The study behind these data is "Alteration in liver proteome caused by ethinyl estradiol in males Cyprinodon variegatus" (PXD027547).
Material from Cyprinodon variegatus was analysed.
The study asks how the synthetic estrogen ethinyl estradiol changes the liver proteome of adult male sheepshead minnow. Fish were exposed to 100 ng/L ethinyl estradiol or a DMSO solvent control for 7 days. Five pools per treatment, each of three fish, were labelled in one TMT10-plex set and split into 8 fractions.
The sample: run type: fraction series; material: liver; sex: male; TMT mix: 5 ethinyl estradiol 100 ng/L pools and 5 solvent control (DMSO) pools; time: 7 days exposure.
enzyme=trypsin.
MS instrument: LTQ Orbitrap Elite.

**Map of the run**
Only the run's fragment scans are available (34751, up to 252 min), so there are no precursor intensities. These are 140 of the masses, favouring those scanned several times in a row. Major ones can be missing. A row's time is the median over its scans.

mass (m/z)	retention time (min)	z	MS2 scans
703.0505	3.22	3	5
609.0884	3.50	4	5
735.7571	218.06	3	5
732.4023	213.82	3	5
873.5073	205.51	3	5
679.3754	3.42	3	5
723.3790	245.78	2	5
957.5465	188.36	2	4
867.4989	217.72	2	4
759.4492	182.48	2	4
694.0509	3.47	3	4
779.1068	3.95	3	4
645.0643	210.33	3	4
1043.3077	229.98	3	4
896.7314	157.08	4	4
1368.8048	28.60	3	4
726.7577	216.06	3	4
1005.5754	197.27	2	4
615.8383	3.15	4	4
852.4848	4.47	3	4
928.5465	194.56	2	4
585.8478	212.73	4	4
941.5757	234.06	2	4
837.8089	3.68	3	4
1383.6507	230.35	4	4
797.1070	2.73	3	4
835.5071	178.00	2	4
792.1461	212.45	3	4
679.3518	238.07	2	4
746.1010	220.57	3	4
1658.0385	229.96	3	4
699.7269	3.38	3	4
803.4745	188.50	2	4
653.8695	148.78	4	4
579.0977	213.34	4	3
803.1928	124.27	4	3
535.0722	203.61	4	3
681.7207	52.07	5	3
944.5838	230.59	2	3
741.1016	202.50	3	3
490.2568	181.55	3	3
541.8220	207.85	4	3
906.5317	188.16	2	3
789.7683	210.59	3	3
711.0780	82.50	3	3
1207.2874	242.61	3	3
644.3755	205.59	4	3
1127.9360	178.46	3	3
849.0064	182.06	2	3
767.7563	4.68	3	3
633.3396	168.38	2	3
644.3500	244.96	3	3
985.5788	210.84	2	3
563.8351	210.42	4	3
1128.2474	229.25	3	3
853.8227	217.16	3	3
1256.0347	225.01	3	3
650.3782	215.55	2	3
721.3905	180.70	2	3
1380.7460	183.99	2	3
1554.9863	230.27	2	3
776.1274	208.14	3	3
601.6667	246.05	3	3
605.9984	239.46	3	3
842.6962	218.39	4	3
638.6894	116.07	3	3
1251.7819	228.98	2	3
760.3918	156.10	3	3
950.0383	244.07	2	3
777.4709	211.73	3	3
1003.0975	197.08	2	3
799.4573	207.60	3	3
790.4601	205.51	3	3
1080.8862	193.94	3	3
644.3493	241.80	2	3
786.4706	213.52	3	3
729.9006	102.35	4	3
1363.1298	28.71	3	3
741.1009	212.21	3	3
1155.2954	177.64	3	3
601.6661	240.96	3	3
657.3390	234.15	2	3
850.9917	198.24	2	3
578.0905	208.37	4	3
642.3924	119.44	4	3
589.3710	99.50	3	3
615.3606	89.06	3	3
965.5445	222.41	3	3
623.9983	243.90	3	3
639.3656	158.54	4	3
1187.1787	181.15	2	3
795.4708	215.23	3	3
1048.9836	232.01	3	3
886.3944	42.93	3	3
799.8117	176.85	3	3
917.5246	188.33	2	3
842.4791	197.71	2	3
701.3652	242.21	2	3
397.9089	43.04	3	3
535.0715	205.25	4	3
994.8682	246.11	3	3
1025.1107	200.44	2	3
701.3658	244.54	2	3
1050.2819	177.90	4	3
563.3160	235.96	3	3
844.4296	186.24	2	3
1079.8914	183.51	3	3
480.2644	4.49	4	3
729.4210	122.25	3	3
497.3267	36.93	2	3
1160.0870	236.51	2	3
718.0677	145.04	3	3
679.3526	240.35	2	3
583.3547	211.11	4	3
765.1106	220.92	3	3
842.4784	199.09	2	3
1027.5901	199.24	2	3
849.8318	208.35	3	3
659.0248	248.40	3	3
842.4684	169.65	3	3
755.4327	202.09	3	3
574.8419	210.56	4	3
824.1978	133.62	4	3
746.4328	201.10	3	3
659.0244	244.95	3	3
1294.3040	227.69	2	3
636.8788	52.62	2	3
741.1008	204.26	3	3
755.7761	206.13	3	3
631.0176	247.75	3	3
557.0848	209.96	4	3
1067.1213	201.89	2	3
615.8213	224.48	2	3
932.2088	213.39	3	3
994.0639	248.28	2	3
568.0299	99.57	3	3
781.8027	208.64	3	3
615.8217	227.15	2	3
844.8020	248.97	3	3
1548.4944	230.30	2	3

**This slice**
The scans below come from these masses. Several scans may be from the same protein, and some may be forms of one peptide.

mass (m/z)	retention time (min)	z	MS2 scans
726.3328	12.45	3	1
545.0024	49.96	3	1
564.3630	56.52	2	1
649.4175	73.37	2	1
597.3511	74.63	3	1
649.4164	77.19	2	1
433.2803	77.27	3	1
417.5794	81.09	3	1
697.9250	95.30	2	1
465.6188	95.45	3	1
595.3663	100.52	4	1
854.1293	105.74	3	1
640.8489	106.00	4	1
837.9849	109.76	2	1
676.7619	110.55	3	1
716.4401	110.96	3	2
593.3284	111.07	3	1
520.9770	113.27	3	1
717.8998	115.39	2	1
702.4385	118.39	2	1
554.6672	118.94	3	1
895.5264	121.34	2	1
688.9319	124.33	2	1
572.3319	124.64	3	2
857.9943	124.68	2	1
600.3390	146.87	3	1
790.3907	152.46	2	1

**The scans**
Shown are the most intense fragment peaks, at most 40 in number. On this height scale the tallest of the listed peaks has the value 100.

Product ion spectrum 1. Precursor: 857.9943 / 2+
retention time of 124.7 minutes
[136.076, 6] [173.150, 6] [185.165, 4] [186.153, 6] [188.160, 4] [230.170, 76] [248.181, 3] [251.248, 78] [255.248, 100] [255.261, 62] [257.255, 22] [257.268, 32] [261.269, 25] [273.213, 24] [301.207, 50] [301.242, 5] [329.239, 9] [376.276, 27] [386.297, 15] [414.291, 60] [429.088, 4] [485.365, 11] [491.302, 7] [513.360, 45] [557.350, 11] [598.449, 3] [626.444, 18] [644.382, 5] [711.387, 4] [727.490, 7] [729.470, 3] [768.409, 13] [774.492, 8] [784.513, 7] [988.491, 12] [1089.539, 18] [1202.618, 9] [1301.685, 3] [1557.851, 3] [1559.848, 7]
What each peak is: 230.170: whole tag, 414.291: b2, 301.207: b1, 513.360: b3, 376.276: y1, 273.213: a1, 626.444: b4, 1089.539: y8, 386.297: a2, 768.409: y5, 988.491: y7, 485.365: a3, 1202.618: y9, 784.513: b6, 491.302: y2, 727.490: b5, 136.076: imm(Y), 711.387: y4, 1301.685: y10, 598.449: a4
Shortlist:
1. [+229.1629]-ALVLTGYGGYDK[+229.1629] (confidence 99%)

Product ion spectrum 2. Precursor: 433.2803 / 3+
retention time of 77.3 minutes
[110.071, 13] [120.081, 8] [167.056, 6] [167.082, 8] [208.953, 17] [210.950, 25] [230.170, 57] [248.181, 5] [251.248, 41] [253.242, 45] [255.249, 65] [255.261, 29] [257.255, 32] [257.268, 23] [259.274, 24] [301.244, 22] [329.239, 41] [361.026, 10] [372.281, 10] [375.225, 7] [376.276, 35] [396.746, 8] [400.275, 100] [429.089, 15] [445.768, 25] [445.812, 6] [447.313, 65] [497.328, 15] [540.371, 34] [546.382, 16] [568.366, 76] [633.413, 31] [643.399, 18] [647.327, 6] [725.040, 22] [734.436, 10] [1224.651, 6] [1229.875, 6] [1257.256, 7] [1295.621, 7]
What each peak is: 400.275: b2, 568.366: b4, 447.313: y2, 230.170: whole tag, 329.239: b1, 376.276: y1, 540.371: a4, 633.413: y4, 301.244: a1, 546.382: y3, 497.328: b3, 372.281: a2, 734.436: b6-H2O
Shortlist:
1. [+229.1629]-VAPAPSVAK[+229.1629] (confidence 99%)

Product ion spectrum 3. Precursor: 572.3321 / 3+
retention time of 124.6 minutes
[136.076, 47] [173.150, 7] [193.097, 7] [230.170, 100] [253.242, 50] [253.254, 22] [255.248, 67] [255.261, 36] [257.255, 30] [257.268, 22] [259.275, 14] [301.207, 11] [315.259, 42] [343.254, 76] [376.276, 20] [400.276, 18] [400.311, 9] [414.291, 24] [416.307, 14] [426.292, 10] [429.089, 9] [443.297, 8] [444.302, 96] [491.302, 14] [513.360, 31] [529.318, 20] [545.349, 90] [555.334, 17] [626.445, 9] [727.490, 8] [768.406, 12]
Same neutral mass as scan 1, in a different charge state and at about the same time. The peaks in common include scan 1's b1, b2, b3, b4, b5, y1, y2 and y5.
What each peak is: 230.170: whole tag, 136.076: imm(Y), 513.360: b3, 414.291: b2, 376.276: y1, 491.302: y2, 768.406: y5, 301.207: b1, 626.445: b4, 727.490: b5
Shortlist:
1. [+229.1629]-ALVLTGYGGYDK[+229.1629] (confidence 99%)

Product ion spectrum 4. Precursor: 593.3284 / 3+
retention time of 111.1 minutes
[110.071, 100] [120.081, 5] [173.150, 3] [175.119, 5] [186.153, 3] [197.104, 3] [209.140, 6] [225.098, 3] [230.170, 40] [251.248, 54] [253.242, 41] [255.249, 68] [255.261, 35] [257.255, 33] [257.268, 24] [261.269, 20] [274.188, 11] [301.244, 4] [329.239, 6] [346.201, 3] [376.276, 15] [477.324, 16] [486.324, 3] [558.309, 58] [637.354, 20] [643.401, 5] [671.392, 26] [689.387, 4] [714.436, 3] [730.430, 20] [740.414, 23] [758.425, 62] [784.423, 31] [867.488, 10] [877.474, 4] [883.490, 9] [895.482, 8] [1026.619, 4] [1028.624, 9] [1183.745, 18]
What each peak is: 110.071: imm(H), 758.425: b6, 558.309: b4, 230.170: whole tag, 784.423: y4, 671.392: b5, 740.414: b6-H2O, 637.354: y3, 730.430: a6, 477.324: y2, 376.276: y1, 867.488: a7, 883.490: y5, 895.482: b7, 329.239: b1, 120.081: imm(F), 643.401: a5, 301.244: a1, 877.474: b7-H2O, 197.104: internal SH-CO, 225.098: internal SH
Shortlist:
1. [+229.1629]-VGGDLSHVFC[+57.0215]TK[+229.1629] (confidence 99%)

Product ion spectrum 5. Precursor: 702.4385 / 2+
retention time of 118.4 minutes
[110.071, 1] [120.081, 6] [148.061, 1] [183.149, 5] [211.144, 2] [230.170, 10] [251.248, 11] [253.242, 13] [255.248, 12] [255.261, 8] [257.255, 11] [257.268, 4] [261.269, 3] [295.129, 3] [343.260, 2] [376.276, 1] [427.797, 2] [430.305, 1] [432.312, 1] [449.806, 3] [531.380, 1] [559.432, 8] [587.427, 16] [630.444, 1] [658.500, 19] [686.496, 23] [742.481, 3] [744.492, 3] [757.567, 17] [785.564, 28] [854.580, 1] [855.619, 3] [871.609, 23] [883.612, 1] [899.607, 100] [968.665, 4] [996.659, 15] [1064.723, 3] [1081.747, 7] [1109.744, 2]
What each peak is: 899.607: b4, 785.564: b3, 871.609: a4, 686.496: b2, 658.500: a2, 757.567: a3, 587.427: b1, 996.659: b5, 230.170: whole tag, 559.432: a1, 1081.747: a6, 120.081: imm(F), 183.149: internal PL-CO, 968.665: a5, 295.129: y2, 211.144: internal PL, 1109.744: b6, 148.061: y1
Shortlist:
1. [+229.1629]-K[+229.1629]VVNPLFE (confidence 99%)

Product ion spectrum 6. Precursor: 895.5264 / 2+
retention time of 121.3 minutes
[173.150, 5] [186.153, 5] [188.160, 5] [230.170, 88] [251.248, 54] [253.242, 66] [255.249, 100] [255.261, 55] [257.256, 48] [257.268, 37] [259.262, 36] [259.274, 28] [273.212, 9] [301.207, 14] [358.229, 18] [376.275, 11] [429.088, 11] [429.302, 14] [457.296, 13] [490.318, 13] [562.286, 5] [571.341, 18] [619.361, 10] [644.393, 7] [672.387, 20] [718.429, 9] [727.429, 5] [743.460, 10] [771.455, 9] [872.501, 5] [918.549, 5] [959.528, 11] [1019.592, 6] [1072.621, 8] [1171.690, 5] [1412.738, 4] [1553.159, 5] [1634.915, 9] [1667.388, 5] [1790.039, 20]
What each peak is: 230.170: whole tag, 1790.039: parent, 672.387: b5, 571.341: b4, 358.229: b2, 429.302: a3, 301.207: b1, 490.318: y2, 457.296: b3, 376.275: y1, 959.528: b8, 743.460: a6, 619.361: y3, 718.429: y4, 771.455: b6, 273.212: a1, 1072.621: b9, 644.393: a5, 1019.592: y7, 872.501: b7, 918.549: y6, 1171.690: b10
Shortlist:
1. [+229.1629]-AGVNTVTSLVENK[+229.1629] (confidence 99%)

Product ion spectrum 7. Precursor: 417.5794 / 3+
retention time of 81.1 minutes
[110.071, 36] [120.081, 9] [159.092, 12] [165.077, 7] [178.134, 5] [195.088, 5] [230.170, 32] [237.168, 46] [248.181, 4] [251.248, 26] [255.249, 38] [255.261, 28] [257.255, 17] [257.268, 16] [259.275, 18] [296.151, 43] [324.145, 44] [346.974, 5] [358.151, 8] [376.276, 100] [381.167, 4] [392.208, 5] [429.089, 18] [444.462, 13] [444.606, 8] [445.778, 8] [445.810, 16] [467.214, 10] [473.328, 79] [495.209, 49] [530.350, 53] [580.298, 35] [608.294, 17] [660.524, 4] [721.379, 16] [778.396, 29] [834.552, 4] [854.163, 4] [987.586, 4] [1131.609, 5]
What each peak is: 376.276: y1, 473.328: y2, 530.350: y3, 495.209: b5, 237.168: y2^2, 324.145: b2, 296.151: a2, 110.071: imm(H), 580.298: a6, 230.170: whole tag, 778.396: b8, 608.294: b6, 721.379: b7, 159.092: imm(W), 467.214: a5, 358.151: internal WGGG, 381.167: b3
Shortlist:
1. HWGGGILGPK[+229.1629] (confidence 99%)

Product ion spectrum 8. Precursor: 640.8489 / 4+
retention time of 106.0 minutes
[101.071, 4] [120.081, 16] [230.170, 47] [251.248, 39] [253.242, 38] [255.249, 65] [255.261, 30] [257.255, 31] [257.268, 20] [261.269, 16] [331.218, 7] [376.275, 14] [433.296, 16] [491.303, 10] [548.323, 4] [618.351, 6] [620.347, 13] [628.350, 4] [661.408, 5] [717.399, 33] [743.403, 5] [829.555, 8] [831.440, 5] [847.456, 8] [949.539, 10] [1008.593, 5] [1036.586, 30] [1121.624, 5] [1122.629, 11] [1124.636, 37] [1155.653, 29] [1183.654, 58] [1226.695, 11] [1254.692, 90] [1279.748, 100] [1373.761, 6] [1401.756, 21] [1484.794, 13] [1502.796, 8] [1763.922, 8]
What each peak is: 1254.692: b7, 1183.654: b6, 230.170: whole tag, 717.399: y4, 1036.586: b5, 1155.653: a6, 1401.756: b8, 120.081: imm(F), 376.275: y1, 620.347: y3, 1484.794: b9-H2O, 1226.695: a7, 491.303: y2, 1502.796: b9, 1373.761: a8, 831.440: y5, 1008.593: a5, 101.071: imm(Q)
Shortlist:
1. [+229.1629]-K[+229.1629]TC[+57.0215]TSFAFTQVNPEDK[+229.1629] (confidence 98%)

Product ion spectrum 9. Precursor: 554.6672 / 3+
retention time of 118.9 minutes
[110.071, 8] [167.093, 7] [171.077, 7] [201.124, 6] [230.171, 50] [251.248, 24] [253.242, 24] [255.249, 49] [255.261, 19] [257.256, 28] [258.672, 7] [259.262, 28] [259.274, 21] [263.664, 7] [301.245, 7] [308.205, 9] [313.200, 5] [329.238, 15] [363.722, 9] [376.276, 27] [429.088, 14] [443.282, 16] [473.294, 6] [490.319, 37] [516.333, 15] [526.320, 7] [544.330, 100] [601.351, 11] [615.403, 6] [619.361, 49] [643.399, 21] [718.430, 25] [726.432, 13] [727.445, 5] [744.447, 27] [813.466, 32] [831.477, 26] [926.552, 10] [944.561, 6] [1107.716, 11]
Relative to scan 6, this peptide measures about 128.06 Da lighter. The peaks in common include scan 6's y1, y2, y3 and y4. Moved by the same mass: that scan's b3 to 329.238 (b1 here), b4 to 443.282 (b2 here), b5 to 544.330 (b3 here), b6 to 643.399 (b4 here), b7 to 744.447 (b5 here).
What each peak is: 544.330: b3, 230.171: whole tag, 619.361: y3, 490.319: y2, 813.466: b6-H2O, 376.276: y1, 744.447: b5, 831.477: b6, 718.430: y4, 643.399: b4, 443.282: b2, 329.238: b1, 516.333: a3, 726.432: b5-H2O, 601.351: y3-H2O, 926.552: b7-H2O, 526.320: b3-H2O, 301.245: a1, 473.294: y2-NH3, 201.124: internal TV, 944.561: b7, 615.403: a4
Shortlist:
1. [+229.1629]-VNTVTSLVENK[+229.1629] (confidence 99%)

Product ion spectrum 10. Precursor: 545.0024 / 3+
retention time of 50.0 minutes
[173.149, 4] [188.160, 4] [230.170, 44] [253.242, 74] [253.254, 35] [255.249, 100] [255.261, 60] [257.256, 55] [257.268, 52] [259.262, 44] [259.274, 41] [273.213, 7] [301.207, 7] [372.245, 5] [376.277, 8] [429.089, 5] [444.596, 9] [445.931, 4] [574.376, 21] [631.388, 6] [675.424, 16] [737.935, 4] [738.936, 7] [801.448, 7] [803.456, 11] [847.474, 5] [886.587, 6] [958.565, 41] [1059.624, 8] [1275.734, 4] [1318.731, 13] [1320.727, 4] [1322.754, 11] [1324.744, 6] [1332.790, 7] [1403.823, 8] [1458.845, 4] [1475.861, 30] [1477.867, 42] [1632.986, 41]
What each peak is: 230.170: whole tag, 958.565: b6, 1632.986: parent, 574.376: y3, 675.424: y4, 376.277: y1, 1059.624: b7, 1332.790: y9, 301.207: b1, 273.213: a1, 372.245: b2, 847.474: y6
Shortlist:
1. [+229.1629]-AAGK[+229.1629]GDTPTK[+229.1629] (confidence 99%)

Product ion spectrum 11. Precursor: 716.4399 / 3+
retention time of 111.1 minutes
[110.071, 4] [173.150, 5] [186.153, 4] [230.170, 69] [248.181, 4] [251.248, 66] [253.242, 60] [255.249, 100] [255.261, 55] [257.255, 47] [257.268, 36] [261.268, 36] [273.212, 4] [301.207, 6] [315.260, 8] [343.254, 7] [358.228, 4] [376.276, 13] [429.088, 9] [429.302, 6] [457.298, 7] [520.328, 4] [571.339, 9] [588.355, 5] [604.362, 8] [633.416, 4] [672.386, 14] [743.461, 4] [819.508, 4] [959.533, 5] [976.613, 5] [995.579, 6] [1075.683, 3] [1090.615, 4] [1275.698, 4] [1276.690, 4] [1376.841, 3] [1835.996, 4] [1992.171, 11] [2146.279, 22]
Relative to scan 6, this peptide measures about 357.26 Da heavier. Shared peaks include scan 6's b1, b2, b3, b4, b5, b8 and y1. Moved by the same mass: that scan's y3 to 976.613 (y4 here), y4 to 1075.683 (y5 here), y7 to 1376.841 (y8 here).
What each peak is: 230.170: whole tag, 672.386: b5, 376.276: y1, 571.339: b4, 457.298: b3, 429.302: a3, 301.207: b1, 976.613: y4, 959.533: b8, 273.212: a1, 358.228: b2, 1376.841: y8, 1075.683: y5
Shortlist:
1. [+229.1629]-AGVNTVTSLVENK[+229.1629]K[+229.1629] (confidence 90%)

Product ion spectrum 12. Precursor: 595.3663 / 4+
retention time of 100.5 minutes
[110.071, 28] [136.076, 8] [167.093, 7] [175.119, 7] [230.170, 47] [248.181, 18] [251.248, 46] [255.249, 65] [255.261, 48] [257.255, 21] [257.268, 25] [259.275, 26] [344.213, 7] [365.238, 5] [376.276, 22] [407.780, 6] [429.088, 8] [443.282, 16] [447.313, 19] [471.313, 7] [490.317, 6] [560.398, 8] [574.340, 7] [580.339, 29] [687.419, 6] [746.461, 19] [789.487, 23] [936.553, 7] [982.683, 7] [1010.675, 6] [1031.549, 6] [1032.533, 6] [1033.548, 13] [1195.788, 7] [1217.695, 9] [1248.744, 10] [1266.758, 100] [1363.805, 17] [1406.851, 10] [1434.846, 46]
What each peak is: 1266.758: b8, 230.170: whole tag, 1434.846: b10, 580.339: b4, 110.071: imm(H), 376.276: y1, 746.461: y5, 447.313: y2, 1363.805: b9, 443.282: b3, 1248.744: b8-H2O, 1406.851: a10, 560.398: y3, 574.340: internal TK[+229.1629]D, 344.213: b2, 687.419: internal LTK[+229.1629]D
Shortlist:
1. [+229.1629]-GGVHLTK[+229.1629]DPAVVGELAK[+229.1629] (confidence 99%)

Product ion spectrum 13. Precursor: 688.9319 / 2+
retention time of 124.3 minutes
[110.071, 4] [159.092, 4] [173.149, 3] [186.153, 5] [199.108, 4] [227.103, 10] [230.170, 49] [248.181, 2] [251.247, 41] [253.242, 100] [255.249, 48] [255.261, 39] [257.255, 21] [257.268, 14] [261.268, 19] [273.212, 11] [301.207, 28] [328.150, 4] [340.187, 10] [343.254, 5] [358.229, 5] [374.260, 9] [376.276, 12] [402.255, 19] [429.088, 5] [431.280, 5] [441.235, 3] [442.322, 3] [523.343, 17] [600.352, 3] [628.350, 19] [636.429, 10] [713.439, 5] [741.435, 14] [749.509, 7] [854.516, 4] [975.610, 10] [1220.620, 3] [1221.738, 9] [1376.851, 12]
What each peak is: 230.170: whole tag, 301.207: b1, 402.255: b2, 628.350: b4, 523.343: y2, 741.435: b5, 376.276: y1, 1376.851: parent, 273.212: a1, 975.610: y6, 340.187: internal PEL, 636.429: y3, 374.260: a2, 749.509: y4, 713.439: a5, 328.150: internal TPE, 854.516: b6, 600.352: a4, 441.235: internal TPEL
Shortlist:
1. [+229.1629]-ATPELIFK[+229.1629] (confidence 99%)

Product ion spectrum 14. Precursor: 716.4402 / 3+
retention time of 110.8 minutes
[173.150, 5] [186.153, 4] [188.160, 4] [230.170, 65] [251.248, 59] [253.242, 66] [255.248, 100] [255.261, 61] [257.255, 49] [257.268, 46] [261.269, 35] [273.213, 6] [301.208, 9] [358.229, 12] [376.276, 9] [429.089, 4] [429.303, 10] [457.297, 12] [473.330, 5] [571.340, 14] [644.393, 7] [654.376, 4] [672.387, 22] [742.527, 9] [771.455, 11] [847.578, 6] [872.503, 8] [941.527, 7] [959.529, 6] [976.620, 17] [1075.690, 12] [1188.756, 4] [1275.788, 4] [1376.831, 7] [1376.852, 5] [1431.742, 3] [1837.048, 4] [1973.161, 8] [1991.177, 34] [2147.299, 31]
The same precursor as scan 11 and at about the same time. Shared peaks include that scan's b3, b4, b5, b8, y1, y4, y5 and y8.
What each peak is: 230.170: whole tag, 2147.299: parent, 672.387: b5, 976.620: y4, 571.340: b4, 1075.690: y5, 457.297: b3, 358.229: b2, 771.455: b6, 429.303: a3, 301.208: b1, 376.276: y1, 872.503: b7, 644.393: a5, 941.527: b8-H2O, 847.578: y3, 959.529: b8, 273.213: a1, 1376.852: y8, 654.376: b5-H2O
Shortlist:
1. [+229.1629]-AGVNTVTSLVENK[+229.1629]K[+229.1629] (confidence 99%)

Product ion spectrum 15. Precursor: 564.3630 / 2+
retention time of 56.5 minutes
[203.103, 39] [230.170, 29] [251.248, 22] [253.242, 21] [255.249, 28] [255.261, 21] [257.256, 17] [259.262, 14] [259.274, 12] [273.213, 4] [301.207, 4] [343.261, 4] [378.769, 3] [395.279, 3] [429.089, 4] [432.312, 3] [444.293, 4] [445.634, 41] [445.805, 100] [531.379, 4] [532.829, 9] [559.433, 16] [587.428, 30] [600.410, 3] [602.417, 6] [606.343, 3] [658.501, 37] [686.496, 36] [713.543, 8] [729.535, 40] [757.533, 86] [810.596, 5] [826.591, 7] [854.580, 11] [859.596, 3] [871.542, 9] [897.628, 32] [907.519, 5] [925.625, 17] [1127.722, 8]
What each peak is: 757.533: b3, 729.535: a3, 203.103: y2, 658.501: a2, 686.496: b2, 897.628: a5, 587.428: b1, 230.170: whole tag, 925.625: b5, 559.433: a1, 854.580: b4, 1127.722: parent, 826.591: a4
Shortlist:
1. [+229.1629]-K[+229.1629]VAPAPS (confidence 95%)

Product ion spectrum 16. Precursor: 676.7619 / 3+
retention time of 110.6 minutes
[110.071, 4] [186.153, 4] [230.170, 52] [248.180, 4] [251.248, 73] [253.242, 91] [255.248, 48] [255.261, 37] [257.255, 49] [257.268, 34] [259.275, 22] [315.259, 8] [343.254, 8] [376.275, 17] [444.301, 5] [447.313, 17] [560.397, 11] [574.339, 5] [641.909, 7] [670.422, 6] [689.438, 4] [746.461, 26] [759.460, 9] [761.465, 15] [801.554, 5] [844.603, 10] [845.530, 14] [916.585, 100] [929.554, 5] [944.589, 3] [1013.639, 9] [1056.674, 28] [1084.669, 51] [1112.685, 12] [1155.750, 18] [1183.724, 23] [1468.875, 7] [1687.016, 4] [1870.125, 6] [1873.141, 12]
Compared with scan 12, this peptide measures about 350.17 Da lighter. The peaks in common include that scan's y1, y2, y3 and y5. Shifted by that mass: scan 12's b8 to 916.585 (b4 here), b9 to 1013.639 (b5 here), b10 to 1084.669 (b6 here).
What each peak is: 916.585: b4, 230.170: whole tag, 1084.669: b6, 1056.674: a6, 746.461: y5, 447.313: y2, 376.275: y1, 845.530: y6, 1112.685: y9, 560.397: y3, 1013.639: b5, 343.254: b1, 315.259: a1, 1468.875: b10, 641.909: b8^2, 670.422: b9^2, 444.301: b2, 574.339: internal TK[+229.1629]D, 801.554: b3, 689.438: y4, 944.589: y7
Shortlist:
1. [+229.1629]-LTK[+229.1629]DPAVVGELAK[+229.1629] (confidence 99%)

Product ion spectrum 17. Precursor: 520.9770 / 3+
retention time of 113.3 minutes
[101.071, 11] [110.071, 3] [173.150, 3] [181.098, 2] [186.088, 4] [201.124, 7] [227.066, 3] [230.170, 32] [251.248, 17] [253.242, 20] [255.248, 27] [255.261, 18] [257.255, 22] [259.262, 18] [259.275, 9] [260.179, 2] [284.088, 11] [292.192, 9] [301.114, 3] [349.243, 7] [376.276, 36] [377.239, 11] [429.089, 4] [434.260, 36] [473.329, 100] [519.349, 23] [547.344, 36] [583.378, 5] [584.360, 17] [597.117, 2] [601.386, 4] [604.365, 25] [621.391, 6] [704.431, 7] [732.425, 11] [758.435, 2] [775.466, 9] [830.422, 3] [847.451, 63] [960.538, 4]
What each peak is: 473.329: y2, 847.451: b6, 376.276: y1, 434.260: b2, 547.344: b3, 230.170: whole tag, 604.365: b4, 519.349: a3, 584.360: y3-NH3, 101.071: imm(Q), 377.239: b1, 732.425: b5, 704.431: a5, 349.243: a1, 583.378: y3-H2O, 601.386: y3, 186.088: internal GQ, 960.538: b7, 830.422: b6-NH3, 301.114: internal GQD
Shortlist:
1. [+229.1629]-FGIGQDIQPK[+229.1629] (confidence 99%)

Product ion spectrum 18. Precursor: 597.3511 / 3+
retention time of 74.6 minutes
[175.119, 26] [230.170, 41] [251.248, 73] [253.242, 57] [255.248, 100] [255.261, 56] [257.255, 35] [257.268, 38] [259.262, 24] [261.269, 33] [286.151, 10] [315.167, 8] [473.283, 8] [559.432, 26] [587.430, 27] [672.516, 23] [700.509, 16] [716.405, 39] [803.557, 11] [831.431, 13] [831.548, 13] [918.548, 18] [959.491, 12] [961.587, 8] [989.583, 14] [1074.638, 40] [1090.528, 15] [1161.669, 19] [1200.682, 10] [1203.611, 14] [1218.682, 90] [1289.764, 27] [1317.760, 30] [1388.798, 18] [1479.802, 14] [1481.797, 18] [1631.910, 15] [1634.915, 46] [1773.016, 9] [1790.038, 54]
What each peak is: 1218.682: b7, 1790.038: parent, 230.170: whole tag, 1074.638: b5, 716.405: y7, 1317.760: b8, 587.430: b1, 1289.764: a8, 559.432: a1, 175.119: y1, 672.516: a2, 1161.669: b6, 1388.798: b9, 700.509: b2, 1090.528: y10, 1203.611: y11, 831.431: y8, 831.548: b3, 959.491: y9, 803.557: a3, 286.151: y2-NH3, 1200.682: b7-H2O, 473.283: y4, 315.167: internal SGVA
Shortlist:
1. [+229.1629]-K[+229.1629]LMQDSGVAVQR (confidence 99%)

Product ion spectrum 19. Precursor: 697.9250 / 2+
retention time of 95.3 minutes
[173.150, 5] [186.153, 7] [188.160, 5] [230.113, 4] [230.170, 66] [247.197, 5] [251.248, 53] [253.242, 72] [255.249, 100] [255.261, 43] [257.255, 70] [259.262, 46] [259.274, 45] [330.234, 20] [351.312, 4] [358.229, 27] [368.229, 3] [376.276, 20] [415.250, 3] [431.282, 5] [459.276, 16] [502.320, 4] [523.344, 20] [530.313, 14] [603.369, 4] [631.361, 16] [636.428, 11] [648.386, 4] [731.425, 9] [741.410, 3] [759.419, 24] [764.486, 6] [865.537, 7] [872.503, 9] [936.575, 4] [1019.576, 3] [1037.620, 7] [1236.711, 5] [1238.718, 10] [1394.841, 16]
What each peak is: 230.170: whole tag, 358.229: b1, 759.419: b5, 376.276: y1, 523.344: y2, 330.234: a1, 1394.841: parent, 459.276: b2, 631.361: b4, 530.313: b3, 636.428: y3, 731.425: a5, 872.503: b6, 1037.620: y7, 865.537: y5, 764.486: y4, 431.282: a2, 603.369: a4, 502.320: a3, 936.575: y6, 741.410: b5-H2O, 1019.576: b7
Shortlist:
1. [+229.1629]-QTATQLFK[+229.1629] (confidence 99%)

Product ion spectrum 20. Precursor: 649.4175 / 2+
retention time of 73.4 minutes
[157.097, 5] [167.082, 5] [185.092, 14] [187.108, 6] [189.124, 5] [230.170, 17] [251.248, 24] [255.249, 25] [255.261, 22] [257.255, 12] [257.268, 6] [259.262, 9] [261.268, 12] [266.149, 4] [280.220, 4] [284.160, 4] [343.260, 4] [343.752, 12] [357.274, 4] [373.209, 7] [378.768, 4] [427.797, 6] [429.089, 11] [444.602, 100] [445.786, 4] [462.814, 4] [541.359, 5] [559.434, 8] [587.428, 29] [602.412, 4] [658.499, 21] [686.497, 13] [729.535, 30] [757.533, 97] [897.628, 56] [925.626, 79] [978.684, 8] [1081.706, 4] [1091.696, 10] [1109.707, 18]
Compared with scan 15, this peptide measures about 170.11 Da heavier. Recurring here: that scan's b1, b2, b3 and b5. Shifted by that mass: that scan's y2 to 373.209 (y4 here).
What each peak is: 757.533: b3, 925.626: b5, 897.628: a5, 729.535: a3, 587.428: b1, 658.499: a2, 1109.707: b7, 230.170: whole tag, 185.092: internal PS, 686.497: b2, 1091.696: b7-H2O, 559.434: a1, 373.209: y4, 427.797: b4^2, 187.108: internal SV, 157.097: internal PS-CO, 189.124: y2, 167.082: internal PS-H2O, 266.149: internal PAP, 284.160: internal PSV
Shortlist:
1. [+229.1629]-K[+229.1629]VAPAPSVA (confidence 99%)

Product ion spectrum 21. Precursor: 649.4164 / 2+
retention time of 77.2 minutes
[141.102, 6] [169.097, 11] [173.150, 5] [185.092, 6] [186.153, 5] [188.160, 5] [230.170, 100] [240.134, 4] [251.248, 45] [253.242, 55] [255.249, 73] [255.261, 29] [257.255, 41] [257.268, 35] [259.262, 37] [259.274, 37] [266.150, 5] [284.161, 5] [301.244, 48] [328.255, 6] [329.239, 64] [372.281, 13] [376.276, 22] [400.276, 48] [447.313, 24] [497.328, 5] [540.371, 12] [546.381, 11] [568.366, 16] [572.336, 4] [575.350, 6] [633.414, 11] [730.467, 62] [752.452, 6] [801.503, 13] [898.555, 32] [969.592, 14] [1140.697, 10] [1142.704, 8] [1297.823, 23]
The same neutral mass as scan 2, in a different charge state and at about the same time. The peaks in common include that scan's b1, b2, b3, b4, y1, y2, y3 and y4.
What each peak is: 230.170: whole tag, 329.239: b1, 730.467: y5, 400.276: b2, 301.244: a1, 898.555: y7, 447.313: y2, 1297.823: parent, 376.276: y1, 568.366: b4, 969.592: y8, 372.281: a2, 801.503: y6, 540.371: a4, 546.381: y3, 633.414: y4, 169.097: internal AP, 141.102: internal AP-CO, 185.092: internal PS, 752.452: b6, 497.328: b3, 266.150: internal PAP, 284.161: internal PSV, 240.134: internal APA
Shortlist:
1. [+229.1629]-VAPAPSVAK[+229.1629] (confidence 99%)

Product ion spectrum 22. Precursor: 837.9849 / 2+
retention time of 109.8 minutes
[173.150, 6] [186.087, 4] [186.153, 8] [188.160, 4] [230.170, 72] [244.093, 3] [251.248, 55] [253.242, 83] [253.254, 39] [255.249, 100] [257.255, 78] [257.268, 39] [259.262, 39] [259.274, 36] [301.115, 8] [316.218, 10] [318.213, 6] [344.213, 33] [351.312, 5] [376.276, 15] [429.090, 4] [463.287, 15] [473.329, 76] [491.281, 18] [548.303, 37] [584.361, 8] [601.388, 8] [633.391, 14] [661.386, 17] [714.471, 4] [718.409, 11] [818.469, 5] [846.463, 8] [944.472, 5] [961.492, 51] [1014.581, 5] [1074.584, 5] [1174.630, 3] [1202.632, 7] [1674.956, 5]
Compared with scan 17, the neutral mass is about 114.05 Da heavier. Shared peaks include that scan's y1, y2 and y3. Moved by the same mass: scan 17's b1 to 491.281 (b2 here), b2 to 548.303 (b3 here), b3 to 661.386 (b4 here), b4 to 718.409 (b5 here), b5 to 846.463 (b6 here).
What each peak is: 473.329: y2, 230.170: whole tag, 961.492: b7, 548.303: b3, 344.213: b1, 491.281: b2, 661.386: b4, 463.287: a2, 376.276: y1, 633.391: a4, 718.409: b5, 316.218: a1, 601.388: y3, 301.115: internal GQD, 584.361: y3-NH3, 846.463: b6, 1202.632: b9, 1074.584: b8, 1674.956: parent, 818.469: a6, 944.472: b7-NH3, 1014.581: y7, 714.471: y4
Shortlist:
1. [+229.1629]-NFGIGQDIQPK[+229.1629] (confidence 99%)

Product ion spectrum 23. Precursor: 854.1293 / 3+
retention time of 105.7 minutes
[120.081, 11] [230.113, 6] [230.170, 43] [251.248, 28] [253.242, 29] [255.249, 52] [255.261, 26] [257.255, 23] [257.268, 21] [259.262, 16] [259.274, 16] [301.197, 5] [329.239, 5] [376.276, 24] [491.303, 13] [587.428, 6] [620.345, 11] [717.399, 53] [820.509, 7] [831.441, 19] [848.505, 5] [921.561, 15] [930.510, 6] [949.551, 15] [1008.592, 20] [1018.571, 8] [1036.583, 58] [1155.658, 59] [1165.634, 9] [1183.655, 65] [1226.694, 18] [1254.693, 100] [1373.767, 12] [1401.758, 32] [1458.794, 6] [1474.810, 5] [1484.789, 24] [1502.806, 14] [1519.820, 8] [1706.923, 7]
The same neutral mass as scan 8, in a different charge state and at about the same time. The peaks in common include scan 8's b7, b8, b9, y1, y2, y3, y4 and y5.
What each peak is: 1254.693: b7, 1183.655: b6, 1155.658: a6, 1036.583: b5, 717.399: y4, 230.170: whole tag, 1401.758: b8, 376.276: y1, 1484.789: b9-H2O, 1008.592: a5, 831.441: y5, 1226.694: a7, 949.551: b4, 921.561: a4, 1502.806: b9, 491.303: y2, 1373.767: a8, 120.081: imm(F), 620.345: y3, 1165.634: b6-H2O, 1018.571: b5-H2O, 820.509: a3, 587.428: b1, 930.510: y6, 230.113: internal TQ, 1474.810: a9, 848.505: b3
Shortlist:
1. [+229.1629]-K[+229.1629]TC[+57.0215]TSFAFTQVNPEDK[+229.1629] (confidence 99%)

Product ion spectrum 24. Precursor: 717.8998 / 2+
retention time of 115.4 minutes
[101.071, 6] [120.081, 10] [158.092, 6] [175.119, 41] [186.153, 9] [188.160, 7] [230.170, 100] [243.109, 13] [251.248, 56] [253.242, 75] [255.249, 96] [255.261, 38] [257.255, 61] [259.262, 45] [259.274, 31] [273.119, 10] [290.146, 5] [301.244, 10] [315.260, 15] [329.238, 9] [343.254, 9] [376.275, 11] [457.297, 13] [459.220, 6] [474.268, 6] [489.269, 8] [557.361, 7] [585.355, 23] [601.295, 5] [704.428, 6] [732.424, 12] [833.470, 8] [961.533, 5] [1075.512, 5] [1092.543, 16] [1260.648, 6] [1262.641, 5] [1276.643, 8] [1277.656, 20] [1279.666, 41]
What each peak is: 230.170: whole tag, 175.119: y1, 585.355: b3, 1092.543: y9, 315.260: a1, 457.297: b2, 732.424: b4, 273.119: y2-NH3, 120.081: imm(F), 343.254: b1, 833.470: b5, 557.361: a3, 101.071: imm(Q), 474.268: y4, 158.092: y1-NH3, 704.428: a4, 961.533: b6, 1075.512: y9-NH3, 290.146: y2
Shortlist:
1. [+229.1629]-INQFTQALDR (confidence 99%)

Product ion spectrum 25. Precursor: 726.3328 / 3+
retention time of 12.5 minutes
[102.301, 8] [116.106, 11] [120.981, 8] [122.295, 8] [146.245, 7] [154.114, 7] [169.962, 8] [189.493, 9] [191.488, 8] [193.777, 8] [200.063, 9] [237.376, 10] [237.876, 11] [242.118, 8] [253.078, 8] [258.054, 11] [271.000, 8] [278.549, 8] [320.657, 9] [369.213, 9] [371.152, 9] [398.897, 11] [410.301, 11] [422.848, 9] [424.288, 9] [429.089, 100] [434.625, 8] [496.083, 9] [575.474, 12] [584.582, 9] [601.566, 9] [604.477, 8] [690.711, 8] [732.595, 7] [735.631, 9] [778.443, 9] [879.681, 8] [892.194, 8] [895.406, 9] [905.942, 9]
What each peak is: nothing assigned
Shortlist: no peptide assigned

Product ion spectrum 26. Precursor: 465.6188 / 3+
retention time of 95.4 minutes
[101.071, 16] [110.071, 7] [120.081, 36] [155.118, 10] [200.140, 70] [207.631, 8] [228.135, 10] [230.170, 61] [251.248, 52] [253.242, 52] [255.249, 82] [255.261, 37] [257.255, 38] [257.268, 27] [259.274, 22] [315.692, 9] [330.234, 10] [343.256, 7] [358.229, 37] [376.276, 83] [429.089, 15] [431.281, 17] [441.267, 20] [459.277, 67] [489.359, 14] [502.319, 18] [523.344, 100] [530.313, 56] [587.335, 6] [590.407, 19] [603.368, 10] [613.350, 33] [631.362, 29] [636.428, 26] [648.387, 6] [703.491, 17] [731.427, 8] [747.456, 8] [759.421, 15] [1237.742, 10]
The same neutral mass as scan 19, in a different charge state and at about the same time. Recurring here: scan 19's b1, b2, b3, b4, b5, y1, y2 and y3.
What each peak is: 523.344: y2, 376.276: y1, 459.277: b2, 230.170: whole tag, 530.313: b3, 358.229: b1, 120.081: imm(F), 613.350: b4-H2O, 631.362: b4, 636.428: y3, 441.267: b2-H2O, 502.319: a3, 431.281: a2, 101.071: imm(Q), 759.421: b5, 330.234: a1, 603.368: a4, 747.456: y4-NH3, 731.427: a5
Shortlist:
1. [+229.1629]-QTATQLFK[+229.1629] (confidence 99%)

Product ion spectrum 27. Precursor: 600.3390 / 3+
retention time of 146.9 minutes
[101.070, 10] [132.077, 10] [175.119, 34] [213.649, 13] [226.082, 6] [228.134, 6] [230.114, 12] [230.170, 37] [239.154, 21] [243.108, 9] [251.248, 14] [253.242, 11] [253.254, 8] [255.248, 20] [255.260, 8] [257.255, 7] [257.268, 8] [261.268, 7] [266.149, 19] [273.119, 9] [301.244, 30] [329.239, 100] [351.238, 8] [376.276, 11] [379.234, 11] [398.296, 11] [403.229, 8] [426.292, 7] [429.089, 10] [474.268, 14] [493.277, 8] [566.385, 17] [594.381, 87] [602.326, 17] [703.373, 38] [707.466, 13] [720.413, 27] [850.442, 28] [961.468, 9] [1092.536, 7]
Compared with scan 24, this peptide measures about 364.21 Da heavier. The peaks in common include scan 24's y1, y4 and y9. Moved by the same mass: that scan's b1 to 707.466 (b5 here).
What each peak is: 329.239: b1, 594.381: b4, 703.373: y6, 230.170: whole tag, 175.119: y1, 301.244: a1, 850.442: y7, 266.149: internal PPA, 602.326: y5, 566.385: a4, 474.268: y4, 707.466: b5, 230.114: internal TQ, 379.234: internal PPAI, 398.296: a2, 101.070: imm(Q), 273.119: y2-NH3, 961.468: y8-NH3, 243.108: internal NQ, 403.229: y3, 493.277: internal PPAIN, 426.292: b2, 1092.536: y9, 228.134: internal IN
Shortlist:
1. [+229.1629]-VPPAINQFTQALDR (confidence 99%)

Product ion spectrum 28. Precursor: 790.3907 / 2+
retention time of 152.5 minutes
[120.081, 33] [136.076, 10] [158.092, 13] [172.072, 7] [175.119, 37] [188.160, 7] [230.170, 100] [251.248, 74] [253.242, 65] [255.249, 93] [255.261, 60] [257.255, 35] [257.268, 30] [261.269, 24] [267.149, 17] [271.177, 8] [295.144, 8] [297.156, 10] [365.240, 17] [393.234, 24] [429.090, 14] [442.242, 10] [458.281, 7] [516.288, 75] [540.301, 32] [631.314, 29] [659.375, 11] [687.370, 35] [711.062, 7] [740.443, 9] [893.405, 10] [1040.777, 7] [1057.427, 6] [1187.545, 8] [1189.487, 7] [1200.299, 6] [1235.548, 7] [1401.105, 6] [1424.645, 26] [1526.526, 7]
What each peak is: 230.170: whole tag, 516.288: y5, 175.119: y1, 687.370: b3, 120.081: imm(F), 540.301: b2, 631.314: y6, 393.234: b1, 365.240: a1, 158.092: y1-NH3, 659.375: a3, 136.076: imm(Y), 893.405: y8, 442.242: y4-NH3, 1187.545: y10, 271.177: y2-NH3, 1235.548: b8
Shortlist:
1. [+229.1629]-YFFFDDGNGLR (confidence 99%)

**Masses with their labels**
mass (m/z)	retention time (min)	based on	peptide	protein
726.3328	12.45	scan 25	unknown	-
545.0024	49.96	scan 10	[+229.1629]-AAGK[+229.1629]GDTPTK[+229.1629]	60S ribosomal protein L7a (A0A3Q2E8Q3)
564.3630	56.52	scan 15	[+229.1629]-K[+229.1629]VAPAPS	60S ribosomal protein L7a (A0A3Q2E8Q3)
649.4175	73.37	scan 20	[+229.1629]-K[+229.1629]VAPAPSVA	60S ribosomal protein L7a (A0A3Q2E8Q3)
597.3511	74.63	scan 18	[+229.1629]-K[+229.1629]LMQDSGVAVQR	SUCLG2
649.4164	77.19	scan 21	[+229.1629]-VAPAPSVAK[+229.1629]	60S ribosomal protein L7a (A0A3Q2E8Q3)
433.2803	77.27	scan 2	[+229.1629]-VAPAPSVAK[+229.1629]	60S ribosomal protein L7a (A0A3Q2E8Q3)
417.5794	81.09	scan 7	HWGGGILGPK[+229.1629]	60S ribosomal protein L7a (A0A3Q2E8Q3)
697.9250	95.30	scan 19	[+229.1629]-QTATQLFK[+229.1629]	60S ribosomal protein L7a (A0A3Q2E8Q3)
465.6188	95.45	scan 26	[+229.1629]-QTATQLFK[+229.1629]	60S ribosomal protein L7a (A0A3Q2E8Q3)
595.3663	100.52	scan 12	[+229.1629]-GGVHLTK[+229.1629]DPAVVGELAK[+229.1629]	SUCLG2
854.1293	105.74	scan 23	[+229.1629]-K[+229.1629]TC[+57.0215]TSFAFTQVNPEDK[+229.1629]	60S ribosomal protein L7a (A0A3Q2E8Q3)
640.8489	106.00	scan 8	[+229.1629]-K[+229.1629]TC[+57.0215]TSFAFTQVNPEDK[+229.1629]	60S ribosomal protein L7a (A0A3Q2E8Q3)
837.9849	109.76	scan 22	[+229.1629]-NFGIGQDIQPK[+229.1629]	60S ribosomal protein L7a (A0A3Q2E8Q3)
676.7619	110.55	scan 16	[+229.1629]-LTK[+229.1629]DPAVVGELAK[+229.1629]	SUCLG2
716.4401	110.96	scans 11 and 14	[+229.1629]-AGVNTVTSLVENK[+229.1629]K[+229.1629]	60S ribosomal protein L7a (A0A3Q2E8Q3)
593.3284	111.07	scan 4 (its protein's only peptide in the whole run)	[+229.1629]-VGGDLSHVFC[+57.0215]TK[+229.1629]	ATP-dependent (S)-NAD(P)H-hydrate dehydratase (A0A3Q2D6V7) (rests on one peptide)
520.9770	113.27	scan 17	[+229.1629]-FGIGQDIQPK[+229.1629]	60S ribosomal protein L7a (A0A3Q2E8Q3)
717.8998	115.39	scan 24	[+229.1629]-INQFTQALDR	60S ribosomal protein L7a (A0A3Q2E8Q3)
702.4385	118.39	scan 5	[+229.1629]-K[+229.1629]VVNPLFE	60S ribosomal protein L7a (A0A3Q2E8Q3)
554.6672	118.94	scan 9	[+229.1629]-VNTVTSLVENK[+229.1629]	60S ribosomal protein L7a (A0A3Q2E8Q3)
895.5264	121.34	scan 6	[+229.1629]-AGVNTVTSLVENK[+229.1629]	60S ribosomal protein L7a (A0A3Q2E8Q3)
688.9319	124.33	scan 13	[+229.1629]-ATPELIFK[+229.1629]	SUCLG2
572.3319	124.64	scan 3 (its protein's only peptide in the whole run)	[+229.1629]-ALVLTGYGGYDK[+229.1629]	Vesicle amine transport 1 (A0A3Q2CWL1) (rests on one peptide)
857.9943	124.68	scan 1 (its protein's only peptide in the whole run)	[+229.1629]-ALVLTGYGGYDK[+229.1629]	Vesicle amine transport 1 (A0A3Q2CWL1) (rests on one peptide)
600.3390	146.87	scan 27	[+229.1629]-VPPAINQFTQALDR	60S ribosomal protein L7a (A0A3Q2E8Q3)
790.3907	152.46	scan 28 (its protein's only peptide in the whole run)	[+229.1629]-YFFFDDGNGLR	Signal peptidase complex subunit 3 (A0A3Q2E739) (rests on one peptide)

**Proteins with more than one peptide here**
- Scans 2, 5, 6, 7, 8, 9, 10, 11, 14, 15, 17, 19, 20, 21, 22, 23, 24, 26 and 27: 15 peptides of 60S ribosomal protein L7a (A0A3Q2E8Q3). These scans cover residues 19-28, 34-41, 46-56, 84-105, 130-139, 146-159, 205-220 and 244-253 of its 274 residues.
- Scans 12, 13, 16 and 18: 4 peptides of Succinate--CoA ligase [GDP-forming] subunit beta, mitochondrial (SUCLG2, A0A3Q2C7K3). These scans cover residues 47-58, 102-118 and 183-190 of its 431 residues.